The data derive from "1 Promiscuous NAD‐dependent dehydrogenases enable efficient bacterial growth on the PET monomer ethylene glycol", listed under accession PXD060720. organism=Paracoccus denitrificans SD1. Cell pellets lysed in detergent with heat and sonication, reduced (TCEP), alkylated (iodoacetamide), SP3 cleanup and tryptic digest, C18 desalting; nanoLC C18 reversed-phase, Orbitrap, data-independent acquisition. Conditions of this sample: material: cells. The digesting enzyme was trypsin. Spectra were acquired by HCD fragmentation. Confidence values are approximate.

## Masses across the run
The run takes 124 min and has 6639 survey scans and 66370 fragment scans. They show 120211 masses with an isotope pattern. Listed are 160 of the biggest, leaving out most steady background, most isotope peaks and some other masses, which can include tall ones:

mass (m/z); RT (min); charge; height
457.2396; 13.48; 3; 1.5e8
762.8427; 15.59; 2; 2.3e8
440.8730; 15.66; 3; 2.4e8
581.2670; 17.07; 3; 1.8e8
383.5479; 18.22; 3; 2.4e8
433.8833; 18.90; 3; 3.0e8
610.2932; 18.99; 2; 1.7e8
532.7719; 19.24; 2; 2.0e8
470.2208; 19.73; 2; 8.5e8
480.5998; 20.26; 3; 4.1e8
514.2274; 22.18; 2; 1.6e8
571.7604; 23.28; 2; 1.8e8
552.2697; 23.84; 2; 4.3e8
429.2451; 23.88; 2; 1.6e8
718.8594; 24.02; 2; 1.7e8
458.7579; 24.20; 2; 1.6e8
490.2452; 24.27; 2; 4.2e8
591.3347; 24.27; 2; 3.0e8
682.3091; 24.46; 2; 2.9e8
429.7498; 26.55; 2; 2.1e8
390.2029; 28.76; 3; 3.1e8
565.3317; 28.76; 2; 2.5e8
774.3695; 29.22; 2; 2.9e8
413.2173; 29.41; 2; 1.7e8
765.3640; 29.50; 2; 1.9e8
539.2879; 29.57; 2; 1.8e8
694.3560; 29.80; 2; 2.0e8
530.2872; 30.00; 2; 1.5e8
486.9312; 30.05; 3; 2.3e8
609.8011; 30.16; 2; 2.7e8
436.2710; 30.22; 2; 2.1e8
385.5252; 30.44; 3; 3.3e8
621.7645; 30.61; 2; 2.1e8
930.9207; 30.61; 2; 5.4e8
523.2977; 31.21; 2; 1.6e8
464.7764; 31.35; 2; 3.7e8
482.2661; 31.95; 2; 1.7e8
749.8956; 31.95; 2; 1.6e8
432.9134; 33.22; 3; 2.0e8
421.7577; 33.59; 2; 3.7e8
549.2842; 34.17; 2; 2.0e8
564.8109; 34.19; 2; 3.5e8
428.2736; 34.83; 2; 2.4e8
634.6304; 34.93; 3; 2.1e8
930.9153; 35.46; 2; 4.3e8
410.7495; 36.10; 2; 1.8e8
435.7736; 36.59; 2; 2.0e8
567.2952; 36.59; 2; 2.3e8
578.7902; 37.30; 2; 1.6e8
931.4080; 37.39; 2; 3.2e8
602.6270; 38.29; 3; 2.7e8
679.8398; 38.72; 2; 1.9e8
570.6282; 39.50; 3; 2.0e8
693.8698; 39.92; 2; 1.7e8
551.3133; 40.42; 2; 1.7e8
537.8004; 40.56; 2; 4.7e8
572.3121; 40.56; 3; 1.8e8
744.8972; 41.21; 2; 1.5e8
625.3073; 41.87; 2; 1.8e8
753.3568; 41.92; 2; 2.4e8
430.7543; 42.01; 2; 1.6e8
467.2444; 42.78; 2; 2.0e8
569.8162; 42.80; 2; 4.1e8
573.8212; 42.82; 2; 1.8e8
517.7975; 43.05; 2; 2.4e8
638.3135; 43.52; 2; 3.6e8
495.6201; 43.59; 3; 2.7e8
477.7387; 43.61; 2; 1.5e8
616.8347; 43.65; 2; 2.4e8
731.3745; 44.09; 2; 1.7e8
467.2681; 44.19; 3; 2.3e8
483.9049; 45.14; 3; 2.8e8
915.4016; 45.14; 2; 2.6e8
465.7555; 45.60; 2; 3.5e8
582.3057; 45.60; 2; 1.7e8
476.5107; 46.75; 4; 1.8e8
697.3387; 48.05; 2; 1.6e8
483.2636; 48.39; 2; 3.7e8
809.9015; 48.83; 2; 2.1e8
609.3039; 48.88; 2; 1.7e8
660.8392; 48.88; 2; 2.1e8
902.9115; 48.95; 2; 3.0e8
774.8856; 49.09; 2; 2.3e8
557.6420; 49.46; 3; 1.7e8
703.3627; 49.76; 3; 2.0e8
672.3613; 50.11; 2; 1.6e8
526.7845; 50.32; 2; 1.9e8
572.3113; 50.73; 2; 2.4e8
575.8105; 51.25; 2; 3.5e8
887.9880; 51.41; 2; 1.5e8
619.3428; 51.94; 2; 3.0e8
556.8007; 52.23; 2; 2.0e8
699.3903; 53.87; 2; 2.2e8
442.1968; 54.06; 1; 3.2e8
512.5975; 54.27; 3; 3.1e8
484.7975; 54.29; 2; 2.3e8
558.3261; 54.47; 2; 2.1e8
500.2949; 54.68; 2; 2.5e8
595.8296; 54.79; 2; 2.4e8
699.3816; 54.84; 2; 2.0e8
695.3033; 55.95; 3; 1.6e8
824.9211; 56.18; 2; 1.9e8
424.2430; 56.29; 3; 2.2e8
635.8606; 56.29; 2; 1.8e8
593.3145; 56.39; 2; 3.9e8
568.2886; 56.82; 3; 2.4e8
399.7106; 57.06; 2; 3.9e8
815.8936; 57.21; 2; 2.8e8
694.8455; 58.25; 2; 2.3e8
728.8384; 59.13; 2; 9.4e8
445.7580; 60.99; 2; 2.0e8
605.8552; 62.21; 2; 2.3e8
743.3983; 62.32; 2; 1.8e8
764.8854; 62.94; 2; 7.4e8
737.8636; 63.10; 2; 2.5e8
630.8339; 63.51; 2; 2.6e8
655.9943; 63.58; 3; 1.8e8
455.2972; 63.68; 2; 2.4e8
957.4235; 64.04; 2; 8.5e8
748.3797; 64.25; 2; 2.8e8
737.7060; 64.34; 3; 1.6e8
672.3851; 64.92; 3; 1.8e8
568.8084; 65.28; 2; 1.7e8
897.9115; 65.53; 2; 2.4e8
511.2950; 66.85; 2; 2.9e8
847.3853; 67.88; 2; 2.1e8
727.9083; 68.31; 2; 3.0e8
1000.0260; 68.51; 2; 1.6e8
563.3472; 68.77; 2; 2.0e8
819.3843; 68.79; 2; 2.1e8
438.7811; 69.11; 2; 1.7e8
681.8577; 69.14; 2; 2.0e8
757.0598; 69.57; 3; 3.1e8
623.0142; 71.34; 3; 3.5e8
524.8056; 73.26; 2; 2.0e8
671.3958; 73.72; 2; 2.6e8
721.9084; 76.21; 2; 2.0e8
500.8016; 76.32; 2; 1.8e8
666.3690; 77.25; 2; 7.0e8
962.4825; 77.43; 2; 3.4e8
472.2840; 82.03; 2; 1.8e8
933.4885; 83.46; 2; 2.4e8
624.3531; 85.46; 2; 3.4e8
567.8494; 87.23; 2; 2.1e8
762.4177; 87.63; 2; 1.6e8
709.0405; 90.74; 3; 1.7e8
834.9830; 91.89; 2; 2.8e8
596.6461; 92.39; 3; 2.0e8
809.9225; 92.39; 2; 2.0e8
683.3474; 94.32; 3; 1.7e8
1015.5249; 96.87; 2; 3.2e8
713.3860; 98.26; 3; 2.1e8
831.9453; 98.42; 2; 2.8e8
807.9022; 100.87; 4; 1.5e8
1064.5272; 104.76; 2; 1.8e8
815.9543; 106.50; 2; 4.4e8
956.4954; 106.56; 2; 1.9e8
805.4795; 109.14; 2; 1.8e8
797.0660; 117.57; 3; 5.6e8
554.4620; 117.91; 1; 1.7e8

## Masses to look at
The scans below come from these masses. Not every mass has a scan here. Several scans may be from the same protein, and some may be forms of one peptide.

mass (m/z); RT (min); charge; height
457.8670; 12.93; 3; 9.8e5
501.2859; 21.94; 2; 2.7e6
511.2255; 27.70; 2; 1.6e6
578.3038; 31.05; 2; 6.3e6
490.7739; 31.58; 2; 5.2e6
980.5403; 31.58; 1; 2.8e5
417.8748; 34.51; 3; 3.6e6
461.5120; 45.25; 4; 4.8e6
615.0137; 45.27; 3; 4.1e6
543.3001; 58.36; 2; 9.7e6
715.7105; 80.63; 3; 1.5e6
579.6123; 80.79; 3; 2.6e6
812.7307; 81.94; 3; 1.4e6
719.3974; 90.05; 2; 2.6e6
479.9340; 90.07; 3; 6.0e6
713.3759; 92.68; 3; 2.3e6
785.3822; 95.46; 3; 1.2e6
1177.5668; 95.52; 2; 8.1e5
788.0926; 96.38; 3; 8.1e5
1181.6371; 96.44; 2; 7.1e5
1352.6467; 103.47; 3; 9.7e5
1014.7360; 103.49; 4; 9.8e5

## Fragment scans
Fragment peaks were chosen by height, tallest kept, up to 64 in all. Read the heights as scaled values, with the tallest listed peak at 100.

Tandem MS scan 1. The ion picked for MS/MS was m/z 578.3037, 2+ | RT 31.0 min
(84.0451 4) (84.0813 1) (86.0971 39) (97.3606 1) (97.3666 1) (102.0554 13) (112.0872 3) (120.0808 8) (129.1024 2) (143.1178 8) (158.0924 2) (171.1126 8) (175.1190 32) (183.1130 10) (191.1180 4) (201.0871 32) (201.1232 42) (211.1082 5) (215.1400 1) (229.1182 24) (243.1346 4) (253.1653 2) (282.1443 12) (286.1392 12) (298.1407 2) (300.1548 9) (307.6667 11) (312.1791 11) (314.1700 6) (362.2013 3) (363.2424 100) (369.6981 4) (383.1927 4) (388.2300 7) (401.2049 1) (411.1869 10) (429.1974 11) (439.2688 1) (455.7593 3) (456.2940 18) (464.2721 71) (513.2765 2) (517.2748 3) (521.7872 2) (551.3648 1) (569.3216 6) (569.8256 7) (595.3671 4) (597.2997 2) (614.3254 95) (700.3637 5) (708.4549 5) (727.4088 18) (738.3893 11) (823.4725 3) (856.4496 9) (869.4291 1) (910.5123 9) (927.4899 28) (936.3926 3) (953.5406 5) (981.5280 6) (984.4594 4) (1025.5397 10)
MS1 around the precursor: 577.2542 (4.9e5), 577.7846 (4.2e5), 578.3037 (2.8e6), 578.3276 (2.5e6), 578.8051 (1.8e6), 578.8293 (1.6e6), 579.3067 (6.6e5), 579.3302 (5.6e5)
Matched peaks: {"84.0451": "immonium E-H2O", "86.0971": "immonium L/I", "102.0554": "a1+", "112.0872": "immonium R-NH3", "158.0924": "y1-NH3+", "175.1190": "y1+", "201.0871": "int. AE", "201.1232": "a2+", "211.1082": "b2-H2O+", "215.1400": "int. EI-CO", "229.1182": "b2+", "243.1346": "int. EI", "282.1443": "b3-H2O+", "298.1407": "int. PEA", "300.1548": "b3+", "307.6667": "y6++", "314.1700": "int. AEI", "388.2300": "y4+", "401.2049": "a4+", "411.1869": "b4-H2O+", "429.1974": "b4+", "517.2748": "y5+", "597.2997": "y6-NH3+", "614.3254": "y6+", "727.4088": "y7+", "856.4496": "y8+", "927.4899": "y9+"}
Sequences that fit:
* EVAEIPEAAAR (99%)
Source protein: Glutamine--fructose-6-phosphate transaminase (Pden_2476, A1B4W9)
Further peaks fit a co-eluting peptide: AVDMPTIDHR (2+), giving b2+ 171.1126, b3+ 286.1392, y2+ 312.1791, y6+ 738.3893, y7+ 869.4291, y8+ 984.4594

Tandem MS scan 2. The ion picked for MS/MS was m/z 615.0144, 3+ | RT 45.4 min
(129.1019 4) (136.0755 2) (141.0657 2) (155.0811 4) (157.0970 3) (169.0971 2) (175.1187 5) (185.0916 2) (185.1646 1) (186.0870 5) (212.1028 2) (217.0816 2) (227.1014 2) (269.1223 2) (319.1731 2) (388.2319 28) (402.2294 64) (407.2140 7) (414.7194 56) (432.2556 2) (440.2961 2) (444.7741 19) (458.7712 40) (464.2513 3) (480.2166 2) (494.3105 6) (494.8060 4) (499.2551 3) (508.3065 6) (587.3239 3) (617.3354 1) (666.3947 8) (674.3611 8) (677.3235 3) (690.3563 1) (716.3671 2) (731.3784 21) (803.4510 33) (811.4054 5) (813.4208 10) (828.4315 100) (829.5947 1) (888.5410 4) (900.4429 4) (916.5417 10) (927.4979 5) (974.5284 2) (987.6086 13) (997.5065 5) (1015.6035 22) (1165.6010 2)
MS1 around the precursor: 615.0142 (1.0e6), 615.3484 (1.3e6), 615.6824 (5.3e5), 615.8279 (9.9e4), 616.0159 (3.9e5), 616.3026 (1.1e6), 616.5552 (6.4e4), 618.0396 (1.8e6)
Matched peaks: {"155.0811": "int. PG", "175.1187": "y1+", "186.0870": "int. GQ", "212.1028": "int. PGG", "227.1014": "int. PE", "269.1223": "int. PGGG", "319.1731": "y3+", "402.2294": "b7++", "414.7194": "y9++", "432.2556": "y4+", "440.2961": "b4+", "458.7712": "b8++", "464.2513": "y10++", "508.3065": "b9++", "617.3354": "y6+", "666.3947": "b6+", "674.3611": "y7+", "731.3784": "y8+", "803.4510": "b7+", "811.4054": "y9-NH3+", "828.4315": "y9+", "888.5410": "a8+", "916.5417": "b8+", "927.4979": "y10+", "987.6086": "a9+", "1015.6035": "b9+"}
Sequences that fit:
* LGIRPEHLVPGGGQISGR (99%)
Source protein: Carbohydrate ABC transporter ATP-binding protein, CUT1 family (Pden_2469, A1B4W2)

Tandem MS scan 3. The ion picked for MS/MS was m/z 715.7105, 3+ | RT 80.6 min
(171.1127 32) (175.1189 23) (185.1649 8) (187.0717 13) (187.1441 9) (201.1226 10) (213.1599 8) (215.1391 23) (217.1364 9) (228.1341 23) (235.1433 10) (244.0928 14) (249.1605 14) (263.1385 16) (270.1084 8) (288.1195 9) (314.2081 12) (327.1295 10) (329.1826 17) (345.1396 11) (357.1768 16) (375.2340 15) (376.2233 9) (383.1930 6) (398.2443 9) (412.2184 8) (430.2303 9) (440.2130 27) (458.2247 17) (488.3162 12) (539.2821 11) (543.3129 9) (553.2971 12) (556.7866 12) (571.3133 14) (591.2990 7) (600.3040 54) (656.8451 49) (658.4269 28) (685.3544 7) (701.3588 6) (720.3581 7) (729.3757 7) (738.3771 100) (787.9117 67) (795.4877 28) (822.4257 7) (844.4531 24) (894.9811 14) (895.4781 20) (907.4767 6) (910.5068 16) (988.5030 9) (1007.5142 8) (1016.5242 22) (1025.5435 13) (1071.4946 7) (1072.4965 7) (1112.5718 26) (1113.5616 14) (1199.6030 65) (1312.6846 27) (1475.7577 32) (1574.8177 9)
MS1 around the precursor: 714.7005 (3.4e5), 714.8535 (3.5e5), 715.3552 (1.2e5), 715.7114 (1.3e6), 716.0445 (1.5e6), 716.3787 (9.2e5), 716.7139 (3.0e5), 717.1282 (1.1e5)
Matched peaks: {"171.1127": "b2+", "175.1189": "y1+", "185.1649": "int. LV-CO", "187.0717": "int. GE", "187.1441": "int. TL-CO", "201.1226": "int. LS", "213.1599": "int. LV", "215.1391": "int. TL", "228.1341": "b3+", "235.1433": "int. VY-CO", "244.0928": "int. GGE", "263.1385": "int. VY", "270.1084": "int. GET-H2O", "288.1195": "int. GET", "314.2081": "int. TLV", "329.1826": "a4+", "345.1396": "int. GGET", "357.1768": "b4+", "375.2340": "y3+", "376.2233": "int. LVY", "398.2443": "y7++", "430.2303": "a5+", "440.2130": "b5-H2O+", "458.2247": "b5+", "488.3162": "y4+", "543.3129": "a6+", "553.2971": "b6-H2O+", "556.7866": "y10++", "571.3133": "b6+", "591.2990": "y11-H2O++", "600.3040": "y11++", "656.8451": "y12++", "658.4269": "y6+", "729.3757": "y13-H2O++", "738.3771": "y13++", "787.9117": "y14++", "795.4877": "y7+", "844.4531": "y15++", "894.9811": "y16++", "895.4781": "y16++ iso1", "910.5068": "y8+", "1007.5142": "y9-H2O+", "1016.5242": "y19++", "1025.5435": "y9+", "1112.5718": "y10+", "1199.6030": "y11+", "1312.6846": "y12+", "1475.7577": "y13+", "1574.8177": "y14+"}
Sequences that fit:
* LGGETLVYLSSDDHGLLTVR (99%)
Source protein: Carbohydrate ABC transporter ATP-binding protein, CUT1 family (Pden_2469, A1B4W2)

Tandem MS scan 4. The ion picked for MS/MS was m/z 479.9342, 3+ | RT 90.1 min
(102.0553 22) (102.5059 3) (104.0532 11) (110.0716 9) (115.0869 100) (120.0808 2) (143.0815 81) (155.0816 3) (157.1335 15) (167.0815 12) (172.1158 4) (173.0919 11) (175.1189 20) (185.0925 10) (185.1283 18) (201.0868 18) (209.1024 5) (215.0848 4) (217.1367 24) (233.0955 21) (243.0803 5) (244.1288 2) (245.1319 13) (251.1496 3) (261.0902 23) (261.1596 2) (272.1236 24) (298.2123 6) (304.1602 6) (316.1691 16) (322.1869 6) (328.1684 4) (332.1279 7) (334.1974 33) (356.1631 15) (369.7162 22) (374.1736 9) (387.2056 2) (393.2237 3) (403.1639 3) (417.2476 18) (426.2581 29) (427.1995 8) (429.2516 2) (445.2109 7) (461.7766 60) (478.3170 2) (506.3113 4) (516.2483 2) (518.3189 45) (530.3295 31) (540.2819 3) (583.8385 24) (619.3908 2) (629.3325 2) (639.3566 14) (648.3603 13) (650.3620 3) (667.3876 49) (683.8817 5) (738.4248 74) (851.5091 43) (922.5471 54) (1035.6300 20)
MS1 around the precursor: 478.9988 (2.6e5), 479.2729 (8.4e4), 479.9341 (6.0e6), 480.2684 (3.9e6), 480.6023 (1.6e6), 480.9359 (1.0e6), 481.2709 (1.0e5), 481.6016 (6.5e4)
Matched peaks: {"102.0553": "immonium E", "104.0532": "immonium M", "110.0716": "immonium H", "115.0869": "a2+", "143.0815": "b2+", "157.1335": "int. LA-CO", "173.0919": "int. AE-CO", "175.1189": "y1+", "185.1283": "int. LA", "201.0868": "int. AE", "209.1024": "int. AH", "217.1367": "int. ML-CO", "233.0955": "int. EM-CO", "243.0803": "int. EM-H2O", "244.1288": "a3+", "245.1319": "int. ML", "251.1496": "int. HL", "261.0902": "int. EM", "272.1236": "b3+", "298.2123": "int. LAL", "304.1602": "y2+", "316.1691": "int. MLA", "322.1869": "int. LAH", "332.1279": "int. AEM", "334.1974": "y5++", "356.1631": "int. EML-H2O", "369.7162": "y6++", "374.1736": "int. EML", "393.2237": "int. ALAH", "403.1639": "b4+", "417.2476": "y3+", "426.2581": "y7++", "429.2516": "int. MLAL", "445.2109": "int. AEML", "461.7766": "y8++", "516.2483": "b5+", "518.3189": "y9++", "530.3295": "y4+", "583.8385": "y10++", "639.3566": "y11-H2O++", "648.3603": "y11++", "650.3620": "y5-NH3+", "667.3876": "y5+", "683.8817": "y12++", "738.4248": "y6+", "851.5091": "y7+", "922.5471": "y8+", "1035.6300": "y9+"}
Sequences that fit:
* AAEMLALAHLLER (99%)
Source protein: Carbohydrate ABC transporter ATP-binding protein, CUT1 family (Pden_2469, A1B4W2)

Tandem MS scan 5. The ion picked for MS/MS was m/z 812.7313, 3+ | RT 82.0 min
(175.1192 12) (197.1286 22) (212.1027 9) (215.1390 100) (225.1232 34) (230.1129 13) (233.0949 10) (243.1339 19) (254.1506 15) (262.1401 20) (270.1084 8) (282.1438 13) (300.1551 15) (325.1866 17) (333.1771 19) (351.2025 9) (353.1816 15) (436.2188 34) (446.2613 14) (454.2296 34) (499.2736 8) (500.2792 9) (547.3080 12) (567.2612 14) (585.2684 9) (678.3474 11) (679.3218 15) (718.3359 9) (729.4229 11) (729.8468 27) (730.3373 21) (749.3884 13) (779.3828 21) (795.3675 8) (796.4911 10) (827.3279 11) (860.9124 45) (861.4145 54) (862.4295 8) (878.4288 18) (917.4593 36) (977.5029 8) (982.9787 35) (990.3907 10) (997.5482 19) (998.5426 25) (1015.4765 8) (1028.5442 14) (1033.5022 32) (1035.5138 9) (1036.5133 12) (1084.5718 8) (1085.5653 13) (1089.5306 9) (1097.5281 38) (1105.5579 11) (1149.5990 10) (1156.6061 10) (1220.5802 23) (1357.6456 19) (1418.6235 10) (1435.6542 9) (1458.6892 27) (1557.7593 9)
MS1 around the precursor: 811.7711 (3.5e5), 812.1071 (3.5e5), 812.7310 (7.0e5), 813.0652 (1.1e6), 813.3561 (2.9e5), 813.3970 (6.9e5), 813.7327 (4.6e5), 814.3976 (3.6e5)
Matched peaks: {"212.1027": "int. GAT-H2O", "215.1390": "a2+", "225.1232": "b2-H2O+", "230.1129": "int. GAT", "233.0949": "int. TM", "243.1339": "b2+", "262.1401": "y2+", "282.1438": "b3-H2O+", "300.1551": "b3+", "333.1771": "y3+", "353.1816": "b4-H2O+", "446.2613": "y4+", "454.2296": "b5-H2O+", "547.3080": "y5+", "585.2684": "b6-H2O+", "678.3474": "y6+", "679.3218": "y12++", "729.8468": "y13++", "749.3884": "y7+", "779.3828": "y14++", "860.9124": "y15++", "861.4145": "b8-H2O+", "878.4288": "y8+", "917.4593": "y16++", "977.5029": "y9+", "982.9787": "y17++", "1033.5022": "y18++", "1097.5281": "y20++", "1105.5579": "y10+", "1220.5802": "y11+", "1357.6456": "y12+", "1458.6892": "y13+", "1557.7593": "y14+"}
Sequences that fit:
* ELGATMIYVTHDQVEAMTLADK (99%)
Source protein: Carbohydrate ABC transporter ATP-binding protein, CUT1 family (Pden_2469, A1B4W2)

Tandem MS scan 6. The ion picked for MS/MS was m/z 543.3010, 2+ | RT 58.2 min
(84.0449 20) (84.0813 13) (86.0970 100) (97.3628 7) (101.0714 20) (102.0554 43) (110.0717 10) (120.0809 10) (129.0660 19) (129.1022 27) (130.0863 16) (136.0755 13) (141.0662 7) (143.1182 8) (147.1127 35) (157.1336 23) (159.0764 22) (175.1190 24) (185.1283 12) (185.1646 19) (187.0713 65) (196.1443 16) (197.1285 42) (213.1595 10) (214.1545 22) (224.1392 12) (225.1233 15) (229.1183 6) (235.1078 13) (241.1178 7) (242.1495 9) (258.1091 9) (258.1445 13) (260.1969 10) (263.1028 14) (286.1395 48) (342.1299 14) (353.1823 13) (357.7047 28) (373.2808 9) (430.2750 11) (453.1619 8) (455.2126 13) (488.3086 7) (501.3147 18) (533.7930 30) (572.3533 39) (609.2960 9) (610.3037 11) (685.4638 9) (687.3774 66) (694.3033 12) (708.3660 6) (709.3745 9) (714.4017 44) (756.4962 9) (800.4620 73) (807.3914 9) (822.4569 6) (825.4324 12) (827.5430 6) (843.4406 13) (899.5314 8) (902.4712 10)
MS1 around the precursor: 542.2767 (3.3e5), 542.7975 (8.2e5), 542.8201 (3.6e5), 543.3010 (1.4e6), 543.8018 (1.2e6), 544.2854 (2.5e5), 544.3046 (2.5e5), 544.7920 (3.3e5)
Matched peaks: {"86.0970": "immonium L/I", "159.0764": "a2+", "175.1190": "y1+", "187.0713": "b2+", "258.1091": "int. DAA", "258.1445": "a3+", "286.1395": "b3+", "430.2750": "y4+", "501.3147": "y5+", "572.3533": "y6+", "687.3774": "y7+", "800.4620": "y8+", "899.5314": "y9+"}
Sequences that fit:
* DAVLDAAAALR (99%)
Source protein: Glutamine--fructose-6-phosphate transaminase (Pden_2476, A1B4W9)
Further peaks fit a co-eluting peptide: QLEPEDLLK (2+), giving y1+ 147.1127, b2+ 242.1495, y2+ 260.1969, y3+ 373.2808, y4+ 488.3086, y6+ 714.4017, y7+ 843.4406

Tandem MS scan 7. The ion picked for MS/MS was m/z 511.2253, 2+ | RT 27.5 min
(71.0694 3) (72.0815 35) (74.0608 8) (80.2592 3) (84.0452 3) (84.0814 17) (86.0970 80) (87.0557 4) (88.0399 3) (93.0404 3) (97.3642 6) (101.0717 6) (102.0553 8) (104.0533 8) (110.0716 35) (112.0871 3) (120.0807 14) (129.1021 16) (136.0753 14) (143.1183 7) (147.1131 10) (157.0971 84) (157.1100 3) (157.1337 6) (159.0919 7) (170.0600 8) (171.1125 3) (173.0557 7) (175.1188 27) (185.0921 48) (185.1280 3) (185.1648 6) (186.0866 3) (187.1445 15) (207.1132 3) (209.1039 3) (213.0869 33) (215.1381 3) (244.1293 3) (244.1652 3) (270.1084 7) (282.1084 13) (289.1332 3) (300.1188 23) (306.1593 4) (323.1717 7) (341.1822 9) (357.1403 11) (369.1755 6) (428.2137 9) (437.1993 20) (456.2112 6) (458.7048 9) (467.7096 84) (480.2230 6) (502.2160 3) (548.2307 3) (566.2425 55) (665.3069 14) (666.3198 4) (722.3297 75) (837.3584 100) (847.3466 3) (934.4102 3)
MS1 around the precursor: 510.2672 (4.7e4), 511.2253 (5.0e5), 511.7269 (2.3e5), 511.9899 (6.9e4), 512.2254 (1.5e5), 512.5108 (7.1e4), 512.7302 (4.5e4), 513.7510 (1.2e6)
Matched peaks: {"72.0815": "immonium V", "84.0452": "immonium E-H2O", "88.0399": "immonium D", "102.0553": "immonium E", "104.0533": "immonium M", "112.0871": "immonium R-NH3", "157.0971": "a2+", "157.1100": "y1-H2O+", "173.0557": "int. DG", "175.1188": "y1+", "185.0921": "b2+", "213.0869": "int. PD", "270.1084": "int. PDG", "282.1084": "b3-H2O+", "289.1332": "y2-NH3+", "300.1188": "b3+", "306.1593": "y2+", "357.1403": "b4+", "369.1755": "int. PDGV", "428.2137": "a5+", "437.1993": "y3+", "456.2112": "b5+", "458.7048": "y8-H2O++", "467.7096": "y8++", "502.2160": "p-H2O++", "548.2307": "y4-H2O+", "566.2425": "y4+", "665.3069": "y5+", "722.3297": "y6+", "837.3584": "y7+", "934.4102": "y8+"}
Sequences that fit:
* SPDGVEMMR (99%)
Source protein: Glutamine--fructose-6-phosphate transaminase (Pden_2476, A1B4W9)

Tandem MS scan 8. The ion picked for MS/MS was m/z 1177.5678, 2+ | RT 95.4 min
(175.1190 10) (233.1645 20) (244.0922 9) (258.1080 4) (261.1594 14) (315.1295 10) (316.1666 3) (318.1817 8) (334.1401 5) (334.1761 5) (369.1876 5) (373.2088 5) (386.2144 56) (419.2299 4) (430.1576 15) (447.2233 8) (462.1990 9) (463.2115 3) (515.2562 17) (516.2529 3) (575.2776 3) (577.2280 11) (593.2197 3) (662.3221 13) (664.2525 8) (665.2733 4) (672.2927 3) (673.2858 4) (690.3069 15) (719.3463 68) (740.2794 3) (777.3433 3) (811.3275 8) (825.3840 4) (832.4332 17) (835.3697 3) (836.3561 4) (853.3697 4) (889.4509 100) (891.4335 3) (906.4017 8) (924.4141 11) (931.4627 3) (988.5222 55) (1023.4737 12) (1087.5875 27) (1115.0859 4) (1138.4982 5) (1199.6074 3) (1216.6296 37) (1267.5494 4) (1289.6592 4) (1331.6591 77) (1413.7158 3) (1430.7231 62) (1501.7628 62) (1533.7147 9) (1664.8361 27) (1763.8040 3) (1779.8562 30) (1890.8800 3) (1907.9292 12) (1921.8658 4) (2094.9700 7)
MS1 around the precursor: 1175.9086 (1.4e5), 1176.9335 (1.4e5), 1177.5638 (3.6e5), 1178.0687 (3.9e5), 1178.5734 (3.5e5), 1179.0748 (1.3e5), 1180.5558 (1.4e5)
Matched peaks: {"175.1190": "y1+", "233.1645": "a2+", "244.0922": "int. QD", "258.1080": "int. EQ", "261.1594": "b2+", "315.1295": "int. GEQ", "318.1817": "b3+", "334.1401": "int. FGE", "334.1761": "int. YAV", "369.1876": "y3-NH3+", "386.2144": "y3+", "419.2299": "a4+", "430.1576": "int. GEQD", "447.2233": "b4+", "462.1990": "int. FGEQ", "515.2562": "y4+", "575.2776": "b5+", "662.3221": "y5+", "672.2927": "b6-H2O+", "673.2858": "b6-NH3+", "690.3069": "b6+", "719.3463": "y6+", "832.4332": "y7+", "835.3697": "b7-H2O+", "836.3561": "b7-NH3+", "853.3697": "b7+", "889.4509": "y8+", "906.4017": "b8-H2O+", "924.4141": "b8+", "988.5222": "y9+", "1023.4737": "b9+", "1087.5875": "y10+", "1138.4982": "b10+", "1199.6074": "y11-NH3+", "1216.6296": "y11+", "1267.5494": "b11+", "1331.6591": "y12+", "1413.7158": "y13-NH3+", "1430.7231": "y13+", "1501.7628": "y14+", "1664.8361": "y15+", "1779.8562": "y16+", "1890.8800": "y17-NH3+", "1907.9292": "y17+"}
Sequences that fit:
* LFGEQDYAVDEVVGLGFEPNR (99%)
Source protein: Carbohydrate ABC transporter ATP-binding protein, CUT1 family (Pden_2469, A1B4W2)

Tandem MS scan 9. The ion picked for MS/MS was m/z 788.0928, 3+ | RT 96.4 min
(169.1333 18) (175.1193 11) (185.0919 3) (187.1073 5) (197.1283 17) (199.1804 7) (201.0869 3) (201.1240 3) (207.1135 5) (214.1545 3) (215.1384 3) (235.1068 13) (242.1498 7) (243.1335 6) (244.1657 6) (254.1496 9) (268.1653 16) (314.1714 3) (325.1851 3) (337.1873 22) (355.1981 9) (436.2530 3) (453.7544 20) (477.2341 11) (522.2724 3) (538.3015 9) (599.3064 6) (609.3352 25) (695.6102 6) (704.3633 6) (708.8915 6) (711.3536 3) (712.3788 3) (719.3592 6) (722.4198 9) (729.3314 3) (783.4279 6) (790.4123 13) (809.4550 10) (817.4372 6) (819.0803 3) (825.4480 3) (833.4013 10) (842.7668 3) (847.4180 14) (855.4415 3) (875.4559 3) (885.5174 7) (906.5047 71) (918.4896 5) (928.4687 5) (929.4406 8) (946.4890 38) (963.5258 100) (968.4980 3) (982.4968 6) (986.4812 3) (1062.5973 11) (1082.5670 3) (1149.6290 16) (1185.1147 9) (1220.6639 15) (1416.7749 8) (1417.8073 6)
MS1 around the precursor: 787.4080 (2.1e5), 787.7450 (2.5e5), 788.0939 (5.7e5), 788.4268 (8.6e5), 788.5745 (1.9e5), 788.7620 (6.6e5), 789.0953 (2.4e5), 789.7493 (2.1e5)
Matched peaks: {"169.1333": "int. VP-CO", "175.1193": "y1+", "185.0919": "int. PS", "187.1073": "int. SV", "197.1283": "int. VP", "201.0869": "int. EA", "201.1240": "int. SI", "207.1135": "a2+", "215.1384": "int. IE-CO", "235.1068": "b2+", "243.1335": "int. IE", "254.1496": "int. GVP", "268.1653": "int. PVA", "314.1714": "int. AIE", "325.1851": "int. AGVP", "355.1981": "int. PVAS", "453.7544": "y8++", "477.2341": "b4+", "538.3015": "y4+", "609.3352": "y5+", "708.8915": "y14++", "719.3592": "b6+", "722.4198": "y6+", "809.4550": "y7+", "847.4180": "b8+", "906.5047": "y8+", "918.4896": "a9+", "928.4687": "b9-H2O+", "946.4890": "b9+", "963.5258": "y9+", "1062.5973": "y10+", "1149.6290": "y11+", "1220.6639": "y12+", "1416.7749": "y14+"}
Sequences that fit:
* YAIELEAGVPVASVGPSIASIYR (99%)
Source protein: Glutamine--fructose-6-phosphate transaminase (Pden_2476, A1B4W9)

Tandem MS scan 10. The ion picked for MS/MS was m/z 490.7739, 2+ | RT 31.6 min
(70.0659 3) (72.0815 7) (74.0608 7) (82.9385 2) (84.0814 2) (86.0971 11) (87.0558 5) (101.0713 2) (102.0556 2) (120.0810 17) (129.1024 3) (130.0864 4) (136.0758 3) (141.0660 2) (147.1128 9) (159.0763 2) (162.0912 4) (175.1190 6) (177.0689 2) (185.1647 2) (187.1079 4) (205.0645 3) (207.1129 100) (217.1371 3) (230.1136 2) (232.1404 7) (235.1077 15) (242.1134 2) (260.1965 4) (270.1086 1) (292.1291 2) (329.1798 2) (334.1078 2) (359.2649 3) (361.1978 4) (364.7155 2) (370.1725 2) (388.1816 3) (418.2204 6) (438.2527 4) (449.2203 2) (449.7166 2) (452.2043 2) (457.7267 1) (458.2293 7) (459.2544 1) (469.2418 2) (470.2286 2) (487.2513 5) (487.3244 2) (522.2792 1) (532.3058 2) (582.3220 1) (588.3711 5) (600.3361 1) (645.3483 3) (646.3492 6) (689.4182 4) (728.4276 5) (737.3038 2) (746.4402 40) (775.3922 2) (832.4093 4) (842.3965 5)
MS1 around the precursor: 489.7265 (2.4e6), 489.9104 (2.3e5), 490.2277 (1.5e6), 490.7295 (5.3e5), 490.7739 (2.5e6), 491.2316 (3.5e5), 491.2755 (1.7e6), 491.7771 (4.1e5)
Matched peaks: {"72.0815": "immonium V", "74.0608": "immonium T", "84.0814": "immonium K-NH3", "86.0971": "immonium L/I", "101.0713": "immonium Q", "120.0810": "immonium F", "129.1024": "y1-H2O+", "130.0864": "y1-NH3+", "141.0660": "int. GT-H2O", "147.1128": "y1+", "159.0763": "int. GT", "207.1129": "a2+", "230.1136": "int. TQ", "235.1077": "b2+", "260.1965": "y2+", "292.1291": "b3+", "329.1798": "int. TQV", "359.2649": "y3+", "364.7155": "y7-H2O++", "388.1816": "int. GTTQ", "438.2527": "y8-H2O++", "487.3244": "y4+", "588.3711": "y5+", "689.4182": "y6+", "728.4276": "y7-H2O+", "746.4402": "y7+"}
Sequences that fit:
* SFGTTQVIK (99%)
Source protein: Carbohydrate ABC transporter ATP-binding protein, CUT1 family (Pden_2469, A1B4W2)

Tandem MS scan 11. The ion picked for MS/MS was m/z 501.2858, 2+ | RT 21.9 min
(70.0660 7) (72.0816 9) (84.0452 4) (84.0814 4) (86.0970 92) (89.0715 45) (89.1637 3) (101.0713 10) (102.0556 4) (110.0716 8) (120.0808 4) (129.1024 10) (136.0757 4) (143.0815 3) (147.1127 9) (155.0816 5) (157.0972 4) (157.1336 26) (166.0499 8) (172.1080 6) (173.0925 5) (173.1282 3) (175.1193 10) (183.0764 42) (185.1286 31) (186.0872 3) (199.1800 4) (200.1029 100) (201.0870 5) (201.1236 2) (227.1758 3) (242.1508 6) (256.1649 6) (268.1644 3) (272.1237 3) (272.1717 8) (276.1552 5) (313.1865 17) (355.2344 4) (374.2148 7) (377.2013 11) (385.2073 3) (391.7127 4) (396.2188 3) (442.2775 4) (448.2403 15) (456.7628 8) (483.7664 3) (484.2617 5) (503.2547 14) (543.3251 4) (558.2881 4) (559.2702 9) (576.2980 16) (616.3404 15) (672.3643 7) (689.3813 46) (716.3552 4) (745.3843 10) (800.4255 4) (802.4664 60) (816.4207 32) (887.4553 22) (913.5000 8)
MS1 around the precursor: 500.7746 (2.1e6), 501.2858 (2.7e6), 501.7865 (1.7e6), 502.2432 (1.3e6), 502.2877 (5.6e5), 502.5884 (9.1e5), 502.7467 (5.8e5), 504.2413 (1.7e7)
Matched peaks: {"84.0452": "immonium E-H2O", "84.0814": "immonium K-NH3", "86.0970": "immonium L/I", "101.0713": "immonium Q", "102.0556": "immonium E", "129.1024": "y1-H2O+", "147.1127": "y1+", "155.0816": "int. AT-H2O", "172.1080": "a2+", "173.0925": "int. AT", "183.0764": "b2-NH3+", "199.1800": "int. IL-CO", "200.1029": "b2+", "227.1758": "int. IL", "242.1508": "int. QI", "276.1552": "y2+", "313.1865": "b3+", "355.2344": "int. QIL", "377.2013": "y3+", "448.2403": "y4+", "456.7628": "y8-H2O++", "558.2881": "y5-H2O+", "559.2702": "y5-NH3+", "576.2980": "y5+", "689.3813": "y6+", "802.4664": "y7+", "913.5000": "y8-NH3+"}
Sequences that fit:
* AQILQATEK (99%)
Source protein: Carbohydrate ABC transporter ATP-binding protein, CUT1 family (Pden_2469, A1B4W2)

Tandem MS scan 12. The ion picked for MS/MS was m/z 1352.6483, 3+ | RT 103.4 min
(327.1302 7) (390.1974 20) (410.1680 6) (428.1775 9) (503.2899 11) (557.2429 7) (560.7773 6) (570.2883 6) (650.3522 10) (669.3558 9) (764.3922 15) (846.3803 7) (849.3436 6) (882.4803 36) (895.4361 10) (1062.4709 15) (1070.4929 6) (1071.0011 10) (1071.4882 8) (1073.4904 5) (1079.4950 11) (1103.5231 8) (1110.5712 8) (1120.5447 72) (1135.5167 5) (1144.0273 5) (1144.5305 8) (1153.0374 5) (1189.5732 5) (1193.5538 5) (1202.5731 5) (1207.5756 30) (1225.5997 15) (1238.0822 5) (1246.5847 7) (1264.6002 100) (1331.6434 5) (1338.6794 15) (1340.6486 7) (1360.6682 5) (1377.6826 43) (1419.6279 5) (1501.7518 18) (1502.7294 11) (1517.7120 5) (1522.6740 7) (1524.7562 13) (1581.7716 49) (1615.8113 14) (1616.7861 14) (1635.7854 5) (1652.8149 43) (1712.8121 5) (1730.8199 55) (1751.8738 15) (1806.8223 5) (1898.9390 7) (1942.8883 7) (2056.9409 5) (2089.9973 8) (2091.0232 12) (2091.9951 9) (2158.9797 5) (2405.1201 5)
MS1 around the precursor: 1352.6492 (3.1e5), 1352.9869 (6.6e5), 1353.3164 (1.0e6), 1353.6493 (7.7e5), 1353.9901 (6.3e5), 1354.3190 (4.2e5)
Matched peaks: {"327.1302": "int. NDP", "390.1974": "y4+", "428.1775": "int. PDNT", "560.7773": "y10++", "570.2883": "b6+", "650.3522": "y6+", "669.3558": "b7+", "764.3922": "y7+", "882.4803": "b9+", "895.4361": "y8+", "1070.4929": "b20-H2O++", "1071.0011": "b20-H2O++ iso1", "1079.4950": "b20++", "1103.5231": "y10-NH3+", "1110.5712": "b11+", "1120.5447": "y10+", "1144.0273": "b21-H2O++", "1144.5305": "b21-NH3++", "1153.0374": "b21++", "1189.5732": "y11-H2O+", "1193.5538": "b22-H2O++", "1202.5731": "b22++", "1207.5756": "y11+", "1225.5997": "b12+", "1238.0822": "b23++", "1246.5847": "y12-H2O+", "1264.6002": "y12+", "1338.6794": "b13+", "1360.6682": "y13-NH3+", "1377.6826": "y13+", "1501.7518": "b14+", "1524.7562": "y14+", "1581.7716": "y15+", "1635.7854": "y16-NH3+", "1652.8149": "y16+", "1712.8121": "b16-H2O+", "1730.8199": "b16+", "1751.8738": "y17+", "1898.9390": "y18+", "1942.8883": "b18+", "2056.9409": "b19+"}
Sequences that fit:
* GGVVEQVGRPMDLYNDPDNTFVAGFIGSPQMNFLDAGK (99%)
Source protein: Carbohydrate ABC transporter ATP-binding protein, CUT1 family (Pden_2469, A1B4W2)

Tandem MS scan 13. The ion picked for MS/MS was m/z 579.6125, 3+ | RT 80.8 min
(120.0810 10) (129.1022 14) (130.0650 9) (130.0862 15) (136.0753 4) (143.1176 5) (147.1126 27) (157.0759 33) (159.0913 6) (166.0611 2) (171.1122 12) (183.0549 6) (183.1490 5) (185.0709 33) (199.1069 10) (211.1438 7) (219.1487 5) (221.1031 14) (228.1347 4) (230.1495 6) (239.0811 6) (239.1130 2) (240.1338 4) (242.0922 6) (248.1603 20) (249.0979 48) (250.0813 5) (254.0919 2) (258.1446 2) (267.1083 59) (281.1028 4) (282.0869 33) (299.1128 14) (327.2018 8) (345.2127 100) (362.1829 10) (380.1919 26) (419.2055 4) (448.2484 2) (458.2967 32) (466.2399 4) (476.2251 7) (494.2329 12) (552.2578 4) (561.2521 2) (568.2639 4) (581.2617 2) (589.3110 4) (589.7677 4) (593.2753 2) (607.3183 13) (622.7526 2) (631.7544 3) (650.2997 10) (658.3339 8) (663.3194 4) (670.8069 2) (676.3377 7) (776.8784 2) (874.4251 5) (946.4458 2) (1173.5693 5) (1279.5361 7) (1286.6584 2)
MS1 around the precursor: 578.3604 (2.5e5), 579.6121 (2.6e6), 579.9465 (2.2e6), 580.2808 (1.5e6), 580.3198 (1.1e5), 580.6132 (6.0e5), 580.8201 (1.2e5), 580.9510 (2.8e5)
Matched peaks: none
Sequences that fit: none found

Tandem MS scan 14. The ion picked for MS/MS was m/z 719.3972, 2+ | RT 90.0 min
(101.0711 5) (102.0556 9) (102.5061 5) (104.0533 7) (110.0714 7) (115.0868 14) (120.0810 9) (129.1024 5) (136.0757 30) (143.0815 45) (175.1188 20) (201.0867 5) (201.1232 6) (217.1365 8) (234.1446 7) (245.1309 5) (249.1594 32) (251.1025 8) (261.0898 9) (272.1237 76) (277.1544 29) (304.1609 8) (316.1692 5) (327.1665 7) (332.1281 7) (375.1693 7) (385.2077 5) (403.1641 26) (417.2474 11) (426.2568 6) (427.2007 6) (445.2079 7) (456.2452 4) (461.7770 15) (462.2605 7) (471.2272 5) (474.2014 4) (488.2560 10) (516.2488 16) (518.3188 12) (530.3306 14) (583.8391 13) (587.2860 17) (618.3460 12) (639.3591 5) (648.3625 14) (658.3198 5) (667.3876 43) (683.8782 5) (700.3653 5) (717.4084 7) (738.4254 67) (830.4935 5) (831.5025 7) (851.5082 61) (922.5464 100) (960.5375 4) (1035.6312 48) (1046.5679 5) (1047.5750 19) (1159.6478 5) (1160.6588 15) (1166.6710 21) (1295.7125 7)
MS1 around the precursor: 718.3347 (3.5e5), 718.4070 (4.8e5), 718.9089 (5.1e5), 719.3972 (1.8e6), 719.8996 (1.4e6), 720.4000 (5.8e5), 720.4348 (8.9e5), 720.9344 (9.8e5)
The same neutral mass as scan 4, at another charge and at about the same time. Recurring here: that scan's y7++, y8+, y8++, y9+, y9++, y10++, y11++ and y12++.
Matched peaks: {"102.0556": "immonium E", "104.0533": "immonium M", "110.0714": "immonium H", "115.0868": "a2+", "143.0815": "b2+", "175.1188": "y1+", "201.0867": "int. AE", "217.1365": "int. ML-CO", "245.1309": "int. ML", "261.0898": "int. EM", "272.1237": "b3+", "304.1609": "y2+", "316.1692": "int. MLA", "332.1281": "int. AEM", "375.1693": "a4+", "403.1641": "b4+", "417.2474": "y3+", "426.2568": "y7++", "445.2079": "int. AEML", "461.7770": "y8++", "488.2560": "a5+", "516.2488": "b5+", "518.3188": "y9++", "530.3306": "y4+", "583.8391": "y10++", "587.2860": "b6+", "639.3591": "y11-H2O++", "648.3625": "y11++", "667.3876": "y5+", "683.8782": "y12++", "700.3653": "b7+", "738.4254": "y6+", "851.5082": "y7+", "922.5464": "y8+", "1035.6312": "y9+", "1166.6710": "y10+", "1295.7125": "y11+"}
Sequences that fit:
* AAEMLALAHLLER (99%)
Source protein: Carbohydrate ABC transporter ATP-binding protein, CUT1 family (Pden_2469, A1B4W2)

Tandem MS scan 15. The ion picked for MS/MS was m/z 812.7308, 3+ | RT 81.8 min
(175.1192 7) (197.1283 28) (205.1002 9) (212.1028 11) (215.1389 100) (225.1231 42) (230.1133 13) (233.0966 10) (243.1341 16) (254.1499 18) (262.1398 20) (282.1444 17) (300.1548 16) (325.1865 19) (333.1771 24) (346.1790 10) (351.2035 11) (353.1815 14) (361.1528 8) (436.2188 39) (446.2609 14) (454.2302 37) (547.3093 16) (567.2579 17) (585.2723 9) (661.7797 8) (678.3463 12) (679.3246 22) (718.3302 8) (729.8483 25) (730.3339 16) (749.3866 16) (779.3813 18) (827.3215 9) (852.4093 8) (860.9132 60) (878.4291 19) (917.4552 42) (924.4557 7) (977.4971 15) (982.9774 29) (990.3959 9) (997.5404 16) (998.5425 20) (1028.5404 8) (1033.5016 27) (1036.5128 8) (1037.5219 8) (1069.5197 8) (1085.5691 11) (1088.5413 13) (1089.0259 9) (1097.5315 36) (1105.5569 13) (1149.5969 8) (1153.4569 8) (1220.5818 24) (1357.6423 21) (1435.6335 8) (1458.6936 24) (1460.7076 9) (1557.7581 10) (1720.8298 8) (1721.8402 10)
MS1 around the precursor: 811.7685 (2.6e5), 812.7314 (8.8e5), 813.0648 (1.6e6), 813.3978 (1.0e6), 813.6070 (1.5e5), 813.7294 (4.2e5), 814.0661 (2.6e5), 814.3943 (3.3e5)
The same precursor as scan 5 and at about the same time. Shared peaks include scan 5's y13++, y14+, y14++, y15++, y16++, y17++, y18++ and y20++.
Matched peaks: {"205.1002": "int. TM-CO", "212.1028": "int. GAT-H2O", "215.1389": "a2+", "225.1231": "b2-H2O+", "230.1133": "int. GAT", "233.0966": "int. TM", "243.1341": "b2+", "262.1398": "y2+", "282.1444": "b3-H2O+", "300.1548": "b3+", "333.1771": "y3+", "346.1790": "int. TMI", "353.1815": "b4-H2O+", "361.1528": "int. GATM", "446.2609": "y4+", "454.2302": "b5-H2O+", "547.3093": "y5+", "585.2723": "b6-H2O+", "678.3463": "y6+", "679.3246": "y12++", "729.8483": "y13++", "749.3866": "y7+", "779.3813": "y14++", "852.4093": "y15-NH3++", "860.9132": "y15++", "878.4291": "y8+", "917.4552": "y16++", "977.4971": "y9+", "982.9774": "y17++", "1033.5016": "y18++", "1089.0259": "y20-NH3++", "1097.5315": "y20++", "1105.5569": "y10+", "1220.5818": "y11+", "1357.6423": "y12+", "1458.6936": "y13+", "1557.7581": "y14+", "1720.8298": "y15+", "1721.8402": "y15+ iso1"}
Sequences that fit:
* ELGATMIYVTHDQVEAMTLADK (99%)
Source protein: Carbohydrate ABC transporter ATP-binding protein, CUT1 family (Pden_2469, A1B4W2)

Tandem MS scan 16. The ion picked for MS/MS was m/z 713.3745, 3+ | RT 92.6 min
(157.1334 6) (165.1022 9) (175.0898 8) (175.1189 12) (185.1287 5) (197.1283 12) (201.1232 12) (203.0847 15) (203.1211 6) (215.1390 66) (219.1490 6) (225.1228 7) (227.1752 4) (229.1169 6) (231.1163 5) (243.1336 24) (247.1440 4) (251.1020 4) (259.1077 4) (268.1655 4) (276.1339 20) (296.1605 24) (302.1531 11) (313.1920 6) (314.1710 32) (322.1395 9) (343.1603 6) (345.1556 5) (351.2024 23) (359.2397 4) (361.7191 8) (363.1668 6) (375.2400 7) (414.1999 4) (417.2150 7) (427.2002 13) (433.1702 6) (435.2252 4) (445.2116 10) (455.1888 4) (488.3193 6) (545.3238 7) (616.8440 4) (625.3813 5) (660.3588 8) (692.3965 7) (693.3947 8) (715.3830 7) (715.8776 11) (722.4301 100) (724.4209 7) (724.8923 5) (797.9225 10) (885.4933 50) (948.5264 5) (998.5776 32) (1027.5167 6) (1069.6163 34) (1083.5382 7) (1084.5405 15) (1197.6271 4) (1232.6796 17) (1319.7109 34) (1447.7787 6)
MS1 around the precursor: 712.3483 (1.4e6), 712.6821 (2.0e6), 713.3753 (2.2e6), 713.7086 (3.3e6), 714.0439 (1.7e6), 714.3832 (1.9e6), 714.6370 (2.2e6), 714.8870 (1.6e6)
Matched peaks: {"157.1334": "int. IA-CO", "175.0898": "int. AM-CO", "175.1189": "y1+", "185.1287": "int. IA", "201.1232": "int. TV", "203.0847": "int. AM", "203.1211": "int. MV-CO", "215.1390": "a2+", "219.1490": "int. VF-CO", "225.1228": "b2-H2O+", "231.1163": "int. MV", "243.1336": "b2+", "247.1440": "int. VF", "251.1020": "int. SY", "276.1339": "int. FQ", "296.1605": "b3-H2O+", "302.1531": "int. AMV", "313.1920": "y5++", "314.1710": "b3+", "322.1395": "int. SYA", "345.1556": "int. FQS-H2O", "361.7191": "y6++", "363.1668": "int. FQS", "417.2150": "a4+", "427.2002": "b4-H2O+", "435.2252": "int. SYAL", "445.2116": "b4+", "488.3193": "y4+", "616.8440": "y10++", "625.3813": "y5+", "660.3588": "y11++", "715.3830": "y12-H2O++", "715.8776": "y12-NH3++", "722.4301": "y6+", "797.9225": "y13++", "885.4933": "y7+", "998.5776": "y8+", "1069.6163": "y9+", "1232.6796": "y10+", "1319.7109": "y11+", "1447.7787": "y12+"}
Sequences that fit:
* EIAMVFQSYALYPHLTVR (99%)
Source protein: Carbohydrate ABC transporter ATP-binding protein, CUT1 family (Pden_2469, A1B4W2)
Further peaks fit a co-eluting peptide: DLNAPNQDALGGNYFWALR (3+), giving b2+ 229.1169, b3+ 343.1603, y3+ 359.2397, b4+ 414.1999, y9+ 1083.5382

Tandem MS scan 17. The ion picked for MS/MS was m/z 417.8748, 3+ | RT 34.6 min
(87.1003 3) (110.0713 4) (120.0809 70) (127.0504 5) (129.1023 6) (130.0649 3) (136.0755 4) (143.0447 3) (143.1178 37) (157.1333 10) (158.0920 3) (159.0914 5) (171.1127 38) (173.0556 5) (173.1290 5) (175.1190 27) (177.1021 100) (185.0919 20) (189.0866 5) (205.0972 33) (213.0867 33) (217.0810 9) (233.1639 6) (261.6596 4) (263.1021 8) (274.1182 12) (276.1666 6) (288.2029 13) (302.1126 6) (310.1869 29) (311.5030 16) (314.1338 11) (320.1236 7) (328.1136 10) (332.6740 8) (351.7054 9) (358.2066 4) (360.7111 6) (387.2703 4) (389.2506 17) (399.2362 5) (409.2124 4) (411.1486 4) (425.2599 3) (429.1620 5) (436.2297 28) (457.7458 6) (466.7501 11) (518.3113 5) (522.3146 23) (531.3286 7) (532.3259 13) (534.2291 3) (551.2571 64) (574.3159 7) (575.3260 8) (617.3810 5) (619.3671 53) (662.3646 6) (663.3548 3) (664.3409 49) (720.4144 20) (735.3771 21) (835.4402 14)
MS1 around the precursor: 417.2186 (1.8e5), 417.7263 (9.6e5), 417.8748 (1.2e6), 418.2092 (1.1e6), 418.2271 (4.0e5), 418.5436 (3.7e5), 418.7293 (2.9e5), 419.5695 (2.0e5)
Matched peaks: {"110.0713": "immonium H", "120.0809": "immonium F", "158.0920": "y1-NH3+", "175.1190": "y1+", "177.1021": "a2+", "185.0919": "int. DP-CO", "189.0866": "int. DT-CO", "205.0972": "b2+", "213.0867": "int. DP", "217.0810": "int. DT", "261.6596": "y4++", "263.1021": "int. FD", "288.2029": "y2+", "302.1126": "b3-H2O+", "310.1869": "y5++", "311.5030": "y8+++", "314.1338": "int. PDT", "320.1236": "b3+", "328.1136": "int. DPD", "351.7054": "y6-H2O++", "360.7111": "y6++", "425.2599": "y3+", "429.1620": "int. DPDT", "457.7458": "y8-H2O++", "466.7501": "y8++", "522.3146": "y4+", "619.3671": "y5+", "720.4144": "y6+", "835.4402": "y7+"}
Sequences that fit:
* GFDPDTPPHLR (99%)
Source protein: Glutamine--fructose-6-phosphate transaminase (Pden_2476, A1B4W9)

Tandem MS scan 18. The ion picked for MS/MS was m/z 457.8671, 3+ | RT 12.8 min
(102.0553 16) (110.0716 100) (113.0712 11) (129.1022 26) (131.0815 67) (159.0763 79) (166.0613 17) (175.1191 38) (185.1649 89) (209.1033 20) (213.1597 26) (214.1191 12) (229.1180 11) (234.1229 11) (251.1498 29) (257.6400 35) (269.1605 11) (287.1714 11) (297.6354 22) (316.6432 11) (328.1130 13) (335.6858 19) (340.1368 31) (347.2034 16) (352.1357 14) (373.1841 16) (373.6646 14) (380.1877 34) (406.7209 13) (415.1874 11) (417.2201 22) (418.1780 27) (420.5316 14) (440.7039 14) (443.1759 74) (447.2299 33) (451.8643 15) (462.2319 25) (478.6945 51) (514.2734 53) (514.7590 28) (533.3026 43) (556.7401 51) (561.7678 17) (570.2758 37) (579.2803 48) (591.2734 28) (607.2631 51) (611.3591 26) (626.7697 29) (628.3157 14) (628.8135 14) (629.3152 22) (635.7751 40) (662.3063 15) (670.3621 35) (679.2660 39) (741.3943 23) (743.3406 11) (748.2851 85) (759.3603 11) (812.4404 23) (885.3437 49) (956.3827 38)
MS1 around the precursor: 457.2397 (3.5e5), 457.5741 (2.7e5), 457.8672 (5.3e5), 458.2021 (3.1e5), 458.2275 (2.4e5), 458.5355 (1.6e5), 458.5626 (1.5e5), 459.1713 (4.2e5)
Matched peaks: none
Sequences that fit: no peptide assigned
Several fragments fit a peptide of similar m/z: KPIGQSPAEDATR (3+), giving y1+ 175.1191, y3+ 347.2034, y4+ 462.2319, y5+ 591.2734, y6+ 662.3063, y7+ 759.3603

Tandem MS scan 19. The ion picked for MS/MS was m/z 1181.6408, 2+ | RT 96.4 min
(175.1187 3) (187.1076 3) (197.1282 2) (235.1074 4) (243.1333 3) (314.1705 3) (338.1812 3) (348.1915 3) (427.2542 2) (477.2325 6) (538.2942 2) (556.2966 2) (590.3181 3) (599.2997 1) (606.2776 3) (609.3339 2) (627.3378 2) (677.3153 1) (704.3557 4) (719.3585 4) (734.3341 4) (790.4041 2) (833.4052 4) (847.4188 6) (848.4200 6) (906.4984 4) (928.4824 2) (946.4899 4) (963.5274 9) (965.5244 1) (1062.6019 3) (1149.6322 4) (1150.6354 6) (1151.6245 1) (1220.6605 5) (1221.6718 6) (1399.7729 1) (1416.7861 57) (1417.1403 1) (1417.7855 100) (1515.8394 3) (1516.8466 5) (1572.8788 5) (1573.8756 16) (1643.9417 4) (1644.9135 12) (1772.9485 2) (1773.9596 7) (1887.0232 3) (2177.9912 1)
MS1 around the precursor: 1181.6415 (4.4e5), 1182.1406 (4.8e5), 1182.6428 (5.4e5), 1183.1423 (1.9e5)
The same neutral mass as scan 9, at another charge and at about the same time. Shared peaks include that scan's y4+, y5+, y8+, y9+, y10+, y11+, y12+ and y14+.
Matched peaks: {"175.1187": "y1+", "187.1076": "int. SV", "197.1282": "int. VP", "235.1074": "b2+", "243.1333": "int. IE", "314.1705": "int. AIE", "338.1812": "y2+", "348.1915": "b3+", "427.2542": "int. AIEL", "477.2325": "b4+", "538.2942": "y4+", "590.3181": "b5+", "609.3339": "y5+", "719.3585": "b6+", "790.4041": "b7+", "847.4188": "b8+", "848.4200": "b8+ iso1", "906.4984": "y8+", "928.4824": "b9-H2O+", "946.4899": "b9+", "963.5274": "y9+", "1062.6019": "y10+", "1149.6322": "y11+", "1150.6354": "y11+ iso1", "1220.6605": "y12+", "1221.6718": "y12+ iso1", "1416.7861": "y14+", "1515.8394": "y15+", "1572.8788": "y16+", "1772.9485": "y18+"}
Sequences that fit:
* YAIELEAGVPVASVGPSIASIYR (99%)
Source protein: Glutamine--fructose-6-phosphate transaminase (Pden_2476, A1B4W9)

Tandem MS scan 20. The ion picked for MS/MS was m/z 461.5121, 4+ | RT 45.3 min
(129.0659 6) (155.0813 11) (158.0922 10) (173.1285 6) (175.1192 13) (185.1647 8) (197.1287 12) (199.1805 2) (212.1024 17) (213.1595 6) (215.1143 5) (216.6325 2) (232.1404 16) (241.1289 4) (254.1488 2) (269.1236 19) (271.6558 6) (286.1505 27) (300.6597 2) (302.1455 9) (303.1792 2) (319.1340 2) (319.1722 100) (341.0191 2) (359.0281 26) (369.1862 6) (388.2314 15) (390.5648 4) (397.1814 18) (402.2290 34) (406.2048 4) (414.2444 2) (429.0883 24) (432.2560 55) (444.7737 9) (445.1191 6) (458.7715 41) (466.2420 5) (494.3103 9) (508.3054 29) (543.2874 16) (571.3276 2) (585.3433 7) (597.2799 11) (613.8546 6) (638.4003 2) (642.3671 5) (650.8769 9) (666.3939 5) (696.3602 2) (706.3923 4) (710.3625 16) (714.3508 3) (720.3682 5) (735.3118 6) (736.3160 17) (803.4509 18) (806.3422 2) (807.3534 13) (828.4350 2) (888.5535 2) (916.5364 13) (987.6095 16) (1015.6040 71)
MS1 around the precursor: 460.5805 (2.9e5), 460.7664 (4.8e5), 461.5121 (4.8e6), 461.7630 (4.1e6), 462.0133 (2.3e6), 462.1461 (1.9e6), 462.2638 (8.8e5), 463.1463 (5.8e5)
Same neutral mass as scan 2, at another charge and at about the same time. Recurring here: scan 2's b8+, b8++, b9+, b9++, y1+, y3+, y4+ and y9+.
Matched peaks: {"155.0813": "int. PG", "158.0922": "y1-NH3+", "175.1192": "y1+", "197.1287": "int. VP", "212.1024": "int. PGG", "215.1143": "y2-NH3+", "216.6325": "y4++", "232.1404": "y2+", "254.1488": "int. VPG", "269.1236": "int. PGGG", "271.6558": "y5-H2O++", "300.6597": "y6-NH3++", "302.1455": "y3-NH3+", "319.1722": "y3+", "390.5648": "b11+++", "397.1814": "int. PGGGQ", "402.2290": "b7++", "406.2048": "y9-NH3++", "414.2444": "y4-H2O+", "432.2560": "y4+", "458.7715": "b8++", "508.3054": "b9++", "543.2874": "y5-NH3+", "585.3433": "b11++", "613.8546": "b12++", "638.4003": "a6+", "642.3671": "b13++", "666.3939": "b6+", "706.3923": "b14++", "714.3508": "y8-NH3+", "803.4509": "b7+", "828.4350": "y9+", "916.5364": "b8+", "987.6095": "a9+", "1015.6040": "b9+"}
Sequences that fit:
* LGIRPEHLVPGGGQISGR (99%)
Source protein: Carbohydrate ABC transporter ATP-binding protein, CUT1 family (Pden_2469, A1B4W2)
Further peaks fit a co-eluting peptide: VLIMYAGR (2+), giving b2+ 213.1595, y3+ 303.1792, y4+ 466.2420, y5+ 597.2799, y6+ 710.3625

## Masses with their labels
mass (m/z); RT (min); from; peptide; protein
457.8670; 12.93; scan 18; unknown; -
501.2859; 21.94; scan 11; AQILQATEK; Carbohydrate ABC transporter ATP-binding protein, CUT1 family (A1B4W2)
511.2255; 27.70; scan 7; SPDGVEMMR; Glutamine--fructose-6-phosphate transaminase (A1B4W9)
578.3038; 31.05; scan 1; EVAEIPEAAAR; Glutamine--fructose-6-phosphate transaminase (A1B4W9)
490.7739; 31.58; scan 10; SFGTTQVIK; Carbohydrate ABC transporter ATP-binding protein, CUT1 family (A1B4W2)
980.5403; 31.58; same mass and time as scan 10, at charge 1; SFGTTQVIK; Carbohydrate ABC transporter ATP-binding protein, CUT1 family (A1B4W2)
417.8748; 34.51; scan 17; GFDPDTPPHLR; Glutamine--fructose-6-phosphate transaminase (A1B4W9)
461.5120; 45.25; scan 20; LGIRPEHLVPGGGQISGR; Carbohydrate ABC transporter ATP-binding protein, CUT1 family (A1B4W2)
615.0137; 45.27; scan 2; LGIRPEHLVPGGGQISGR; Carbohydrate ABC transporter ATP-binding protein, CUT1 family (A1B4W2)
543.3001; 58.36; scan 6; DAVLDAAAALR; Glutamine--fructose-6-phosphate transaminase (A1B4W9)
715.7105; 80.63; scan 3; LGGETLVYLSSDDHGLLTVR; Carbohydrate ABC transporter ATP-binding protein, CUT1 family (A1B4W2)
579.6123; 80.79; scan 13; unknown; -
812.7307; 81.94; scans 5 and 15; ELGATMIYVTHDQVEAMTLADK; Carbohydrate ABC transporter ATP-binding protein, CUT1 family (A1B4W2)
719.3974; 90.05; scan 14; AAEMLALAHLLER; Carbohydrate ABC transporter ATP-binding protein, CUT1 family (A1B4W2)
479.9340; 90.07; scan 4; AAEMLALAHLLER; Carbohydrate ABC transporter ATP-binding protein, CUT1 family (A1B4W2)
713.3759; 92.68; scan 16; EIAMVFQSYALYPHLTVR; Carbohydrate ABC transporter ATP-binding protein, CUT1 family (A1B4W2)
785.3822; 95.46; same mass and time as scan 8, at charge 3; LFGEQDYAVDEVVGLGFEPNR; Carbohydrate ABC transporter ATP-binding protein, CUT1 family (A1B4W2)
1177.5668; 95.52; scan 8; LFGEQDYAVDEVVGLGFEPNR; Carbohydrate ABC transporter ATP-binding protein, CUT1 family (A1B4W2)
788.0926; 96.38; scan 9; YAIELEAGVPVASVGPSIASIYR; Glutamine--fructose-6-phosphate transaminase (A1B4W9)
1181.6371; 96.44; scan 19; YAIELEAGVPVASVGPSIASIYR; Glutamine--fructose-6-phosphate transaminase (A1B4W9)
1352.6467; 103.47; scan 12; GGVVEQVGRPMDLYNDPDNTFVAGFIGSPQMNFLDAGK; Carbohydrate ABC transporter ATP-binding protein, CUT1 family (A1B4W2)
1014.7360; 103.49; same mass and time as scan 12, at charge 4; GGVVEQVGRPMDLYNDPDNTFVAGFIGSPQMNFLDAGK; Carbohydrate ABC transporter ATP-binding protein, CUT1 family (A1B4W2)

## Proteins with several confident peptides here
- Scans 1, 6, 7, 9, 17 and 19: 5 peptides of Glutamine--fructose-6-phosphate transaminase (Pden_2476, A1B4W9). These scans cover residues 9-19, 26-36, 60-82, 101-109 and 325-335 of its 341 residues.
- Scans 2, 3, 4, 5, 8, 10, 11, 12, 14, 15, 16 and 20: 9 peptides of Carbohydrate ABC transporter ATP-binding protein, CUT1 family (Pden_2469, A1B4W2). These scans cover residues 12-20, 76-93, 108-129, 182-203, 209-246, 254-271 and 278-318 of its 330 residues.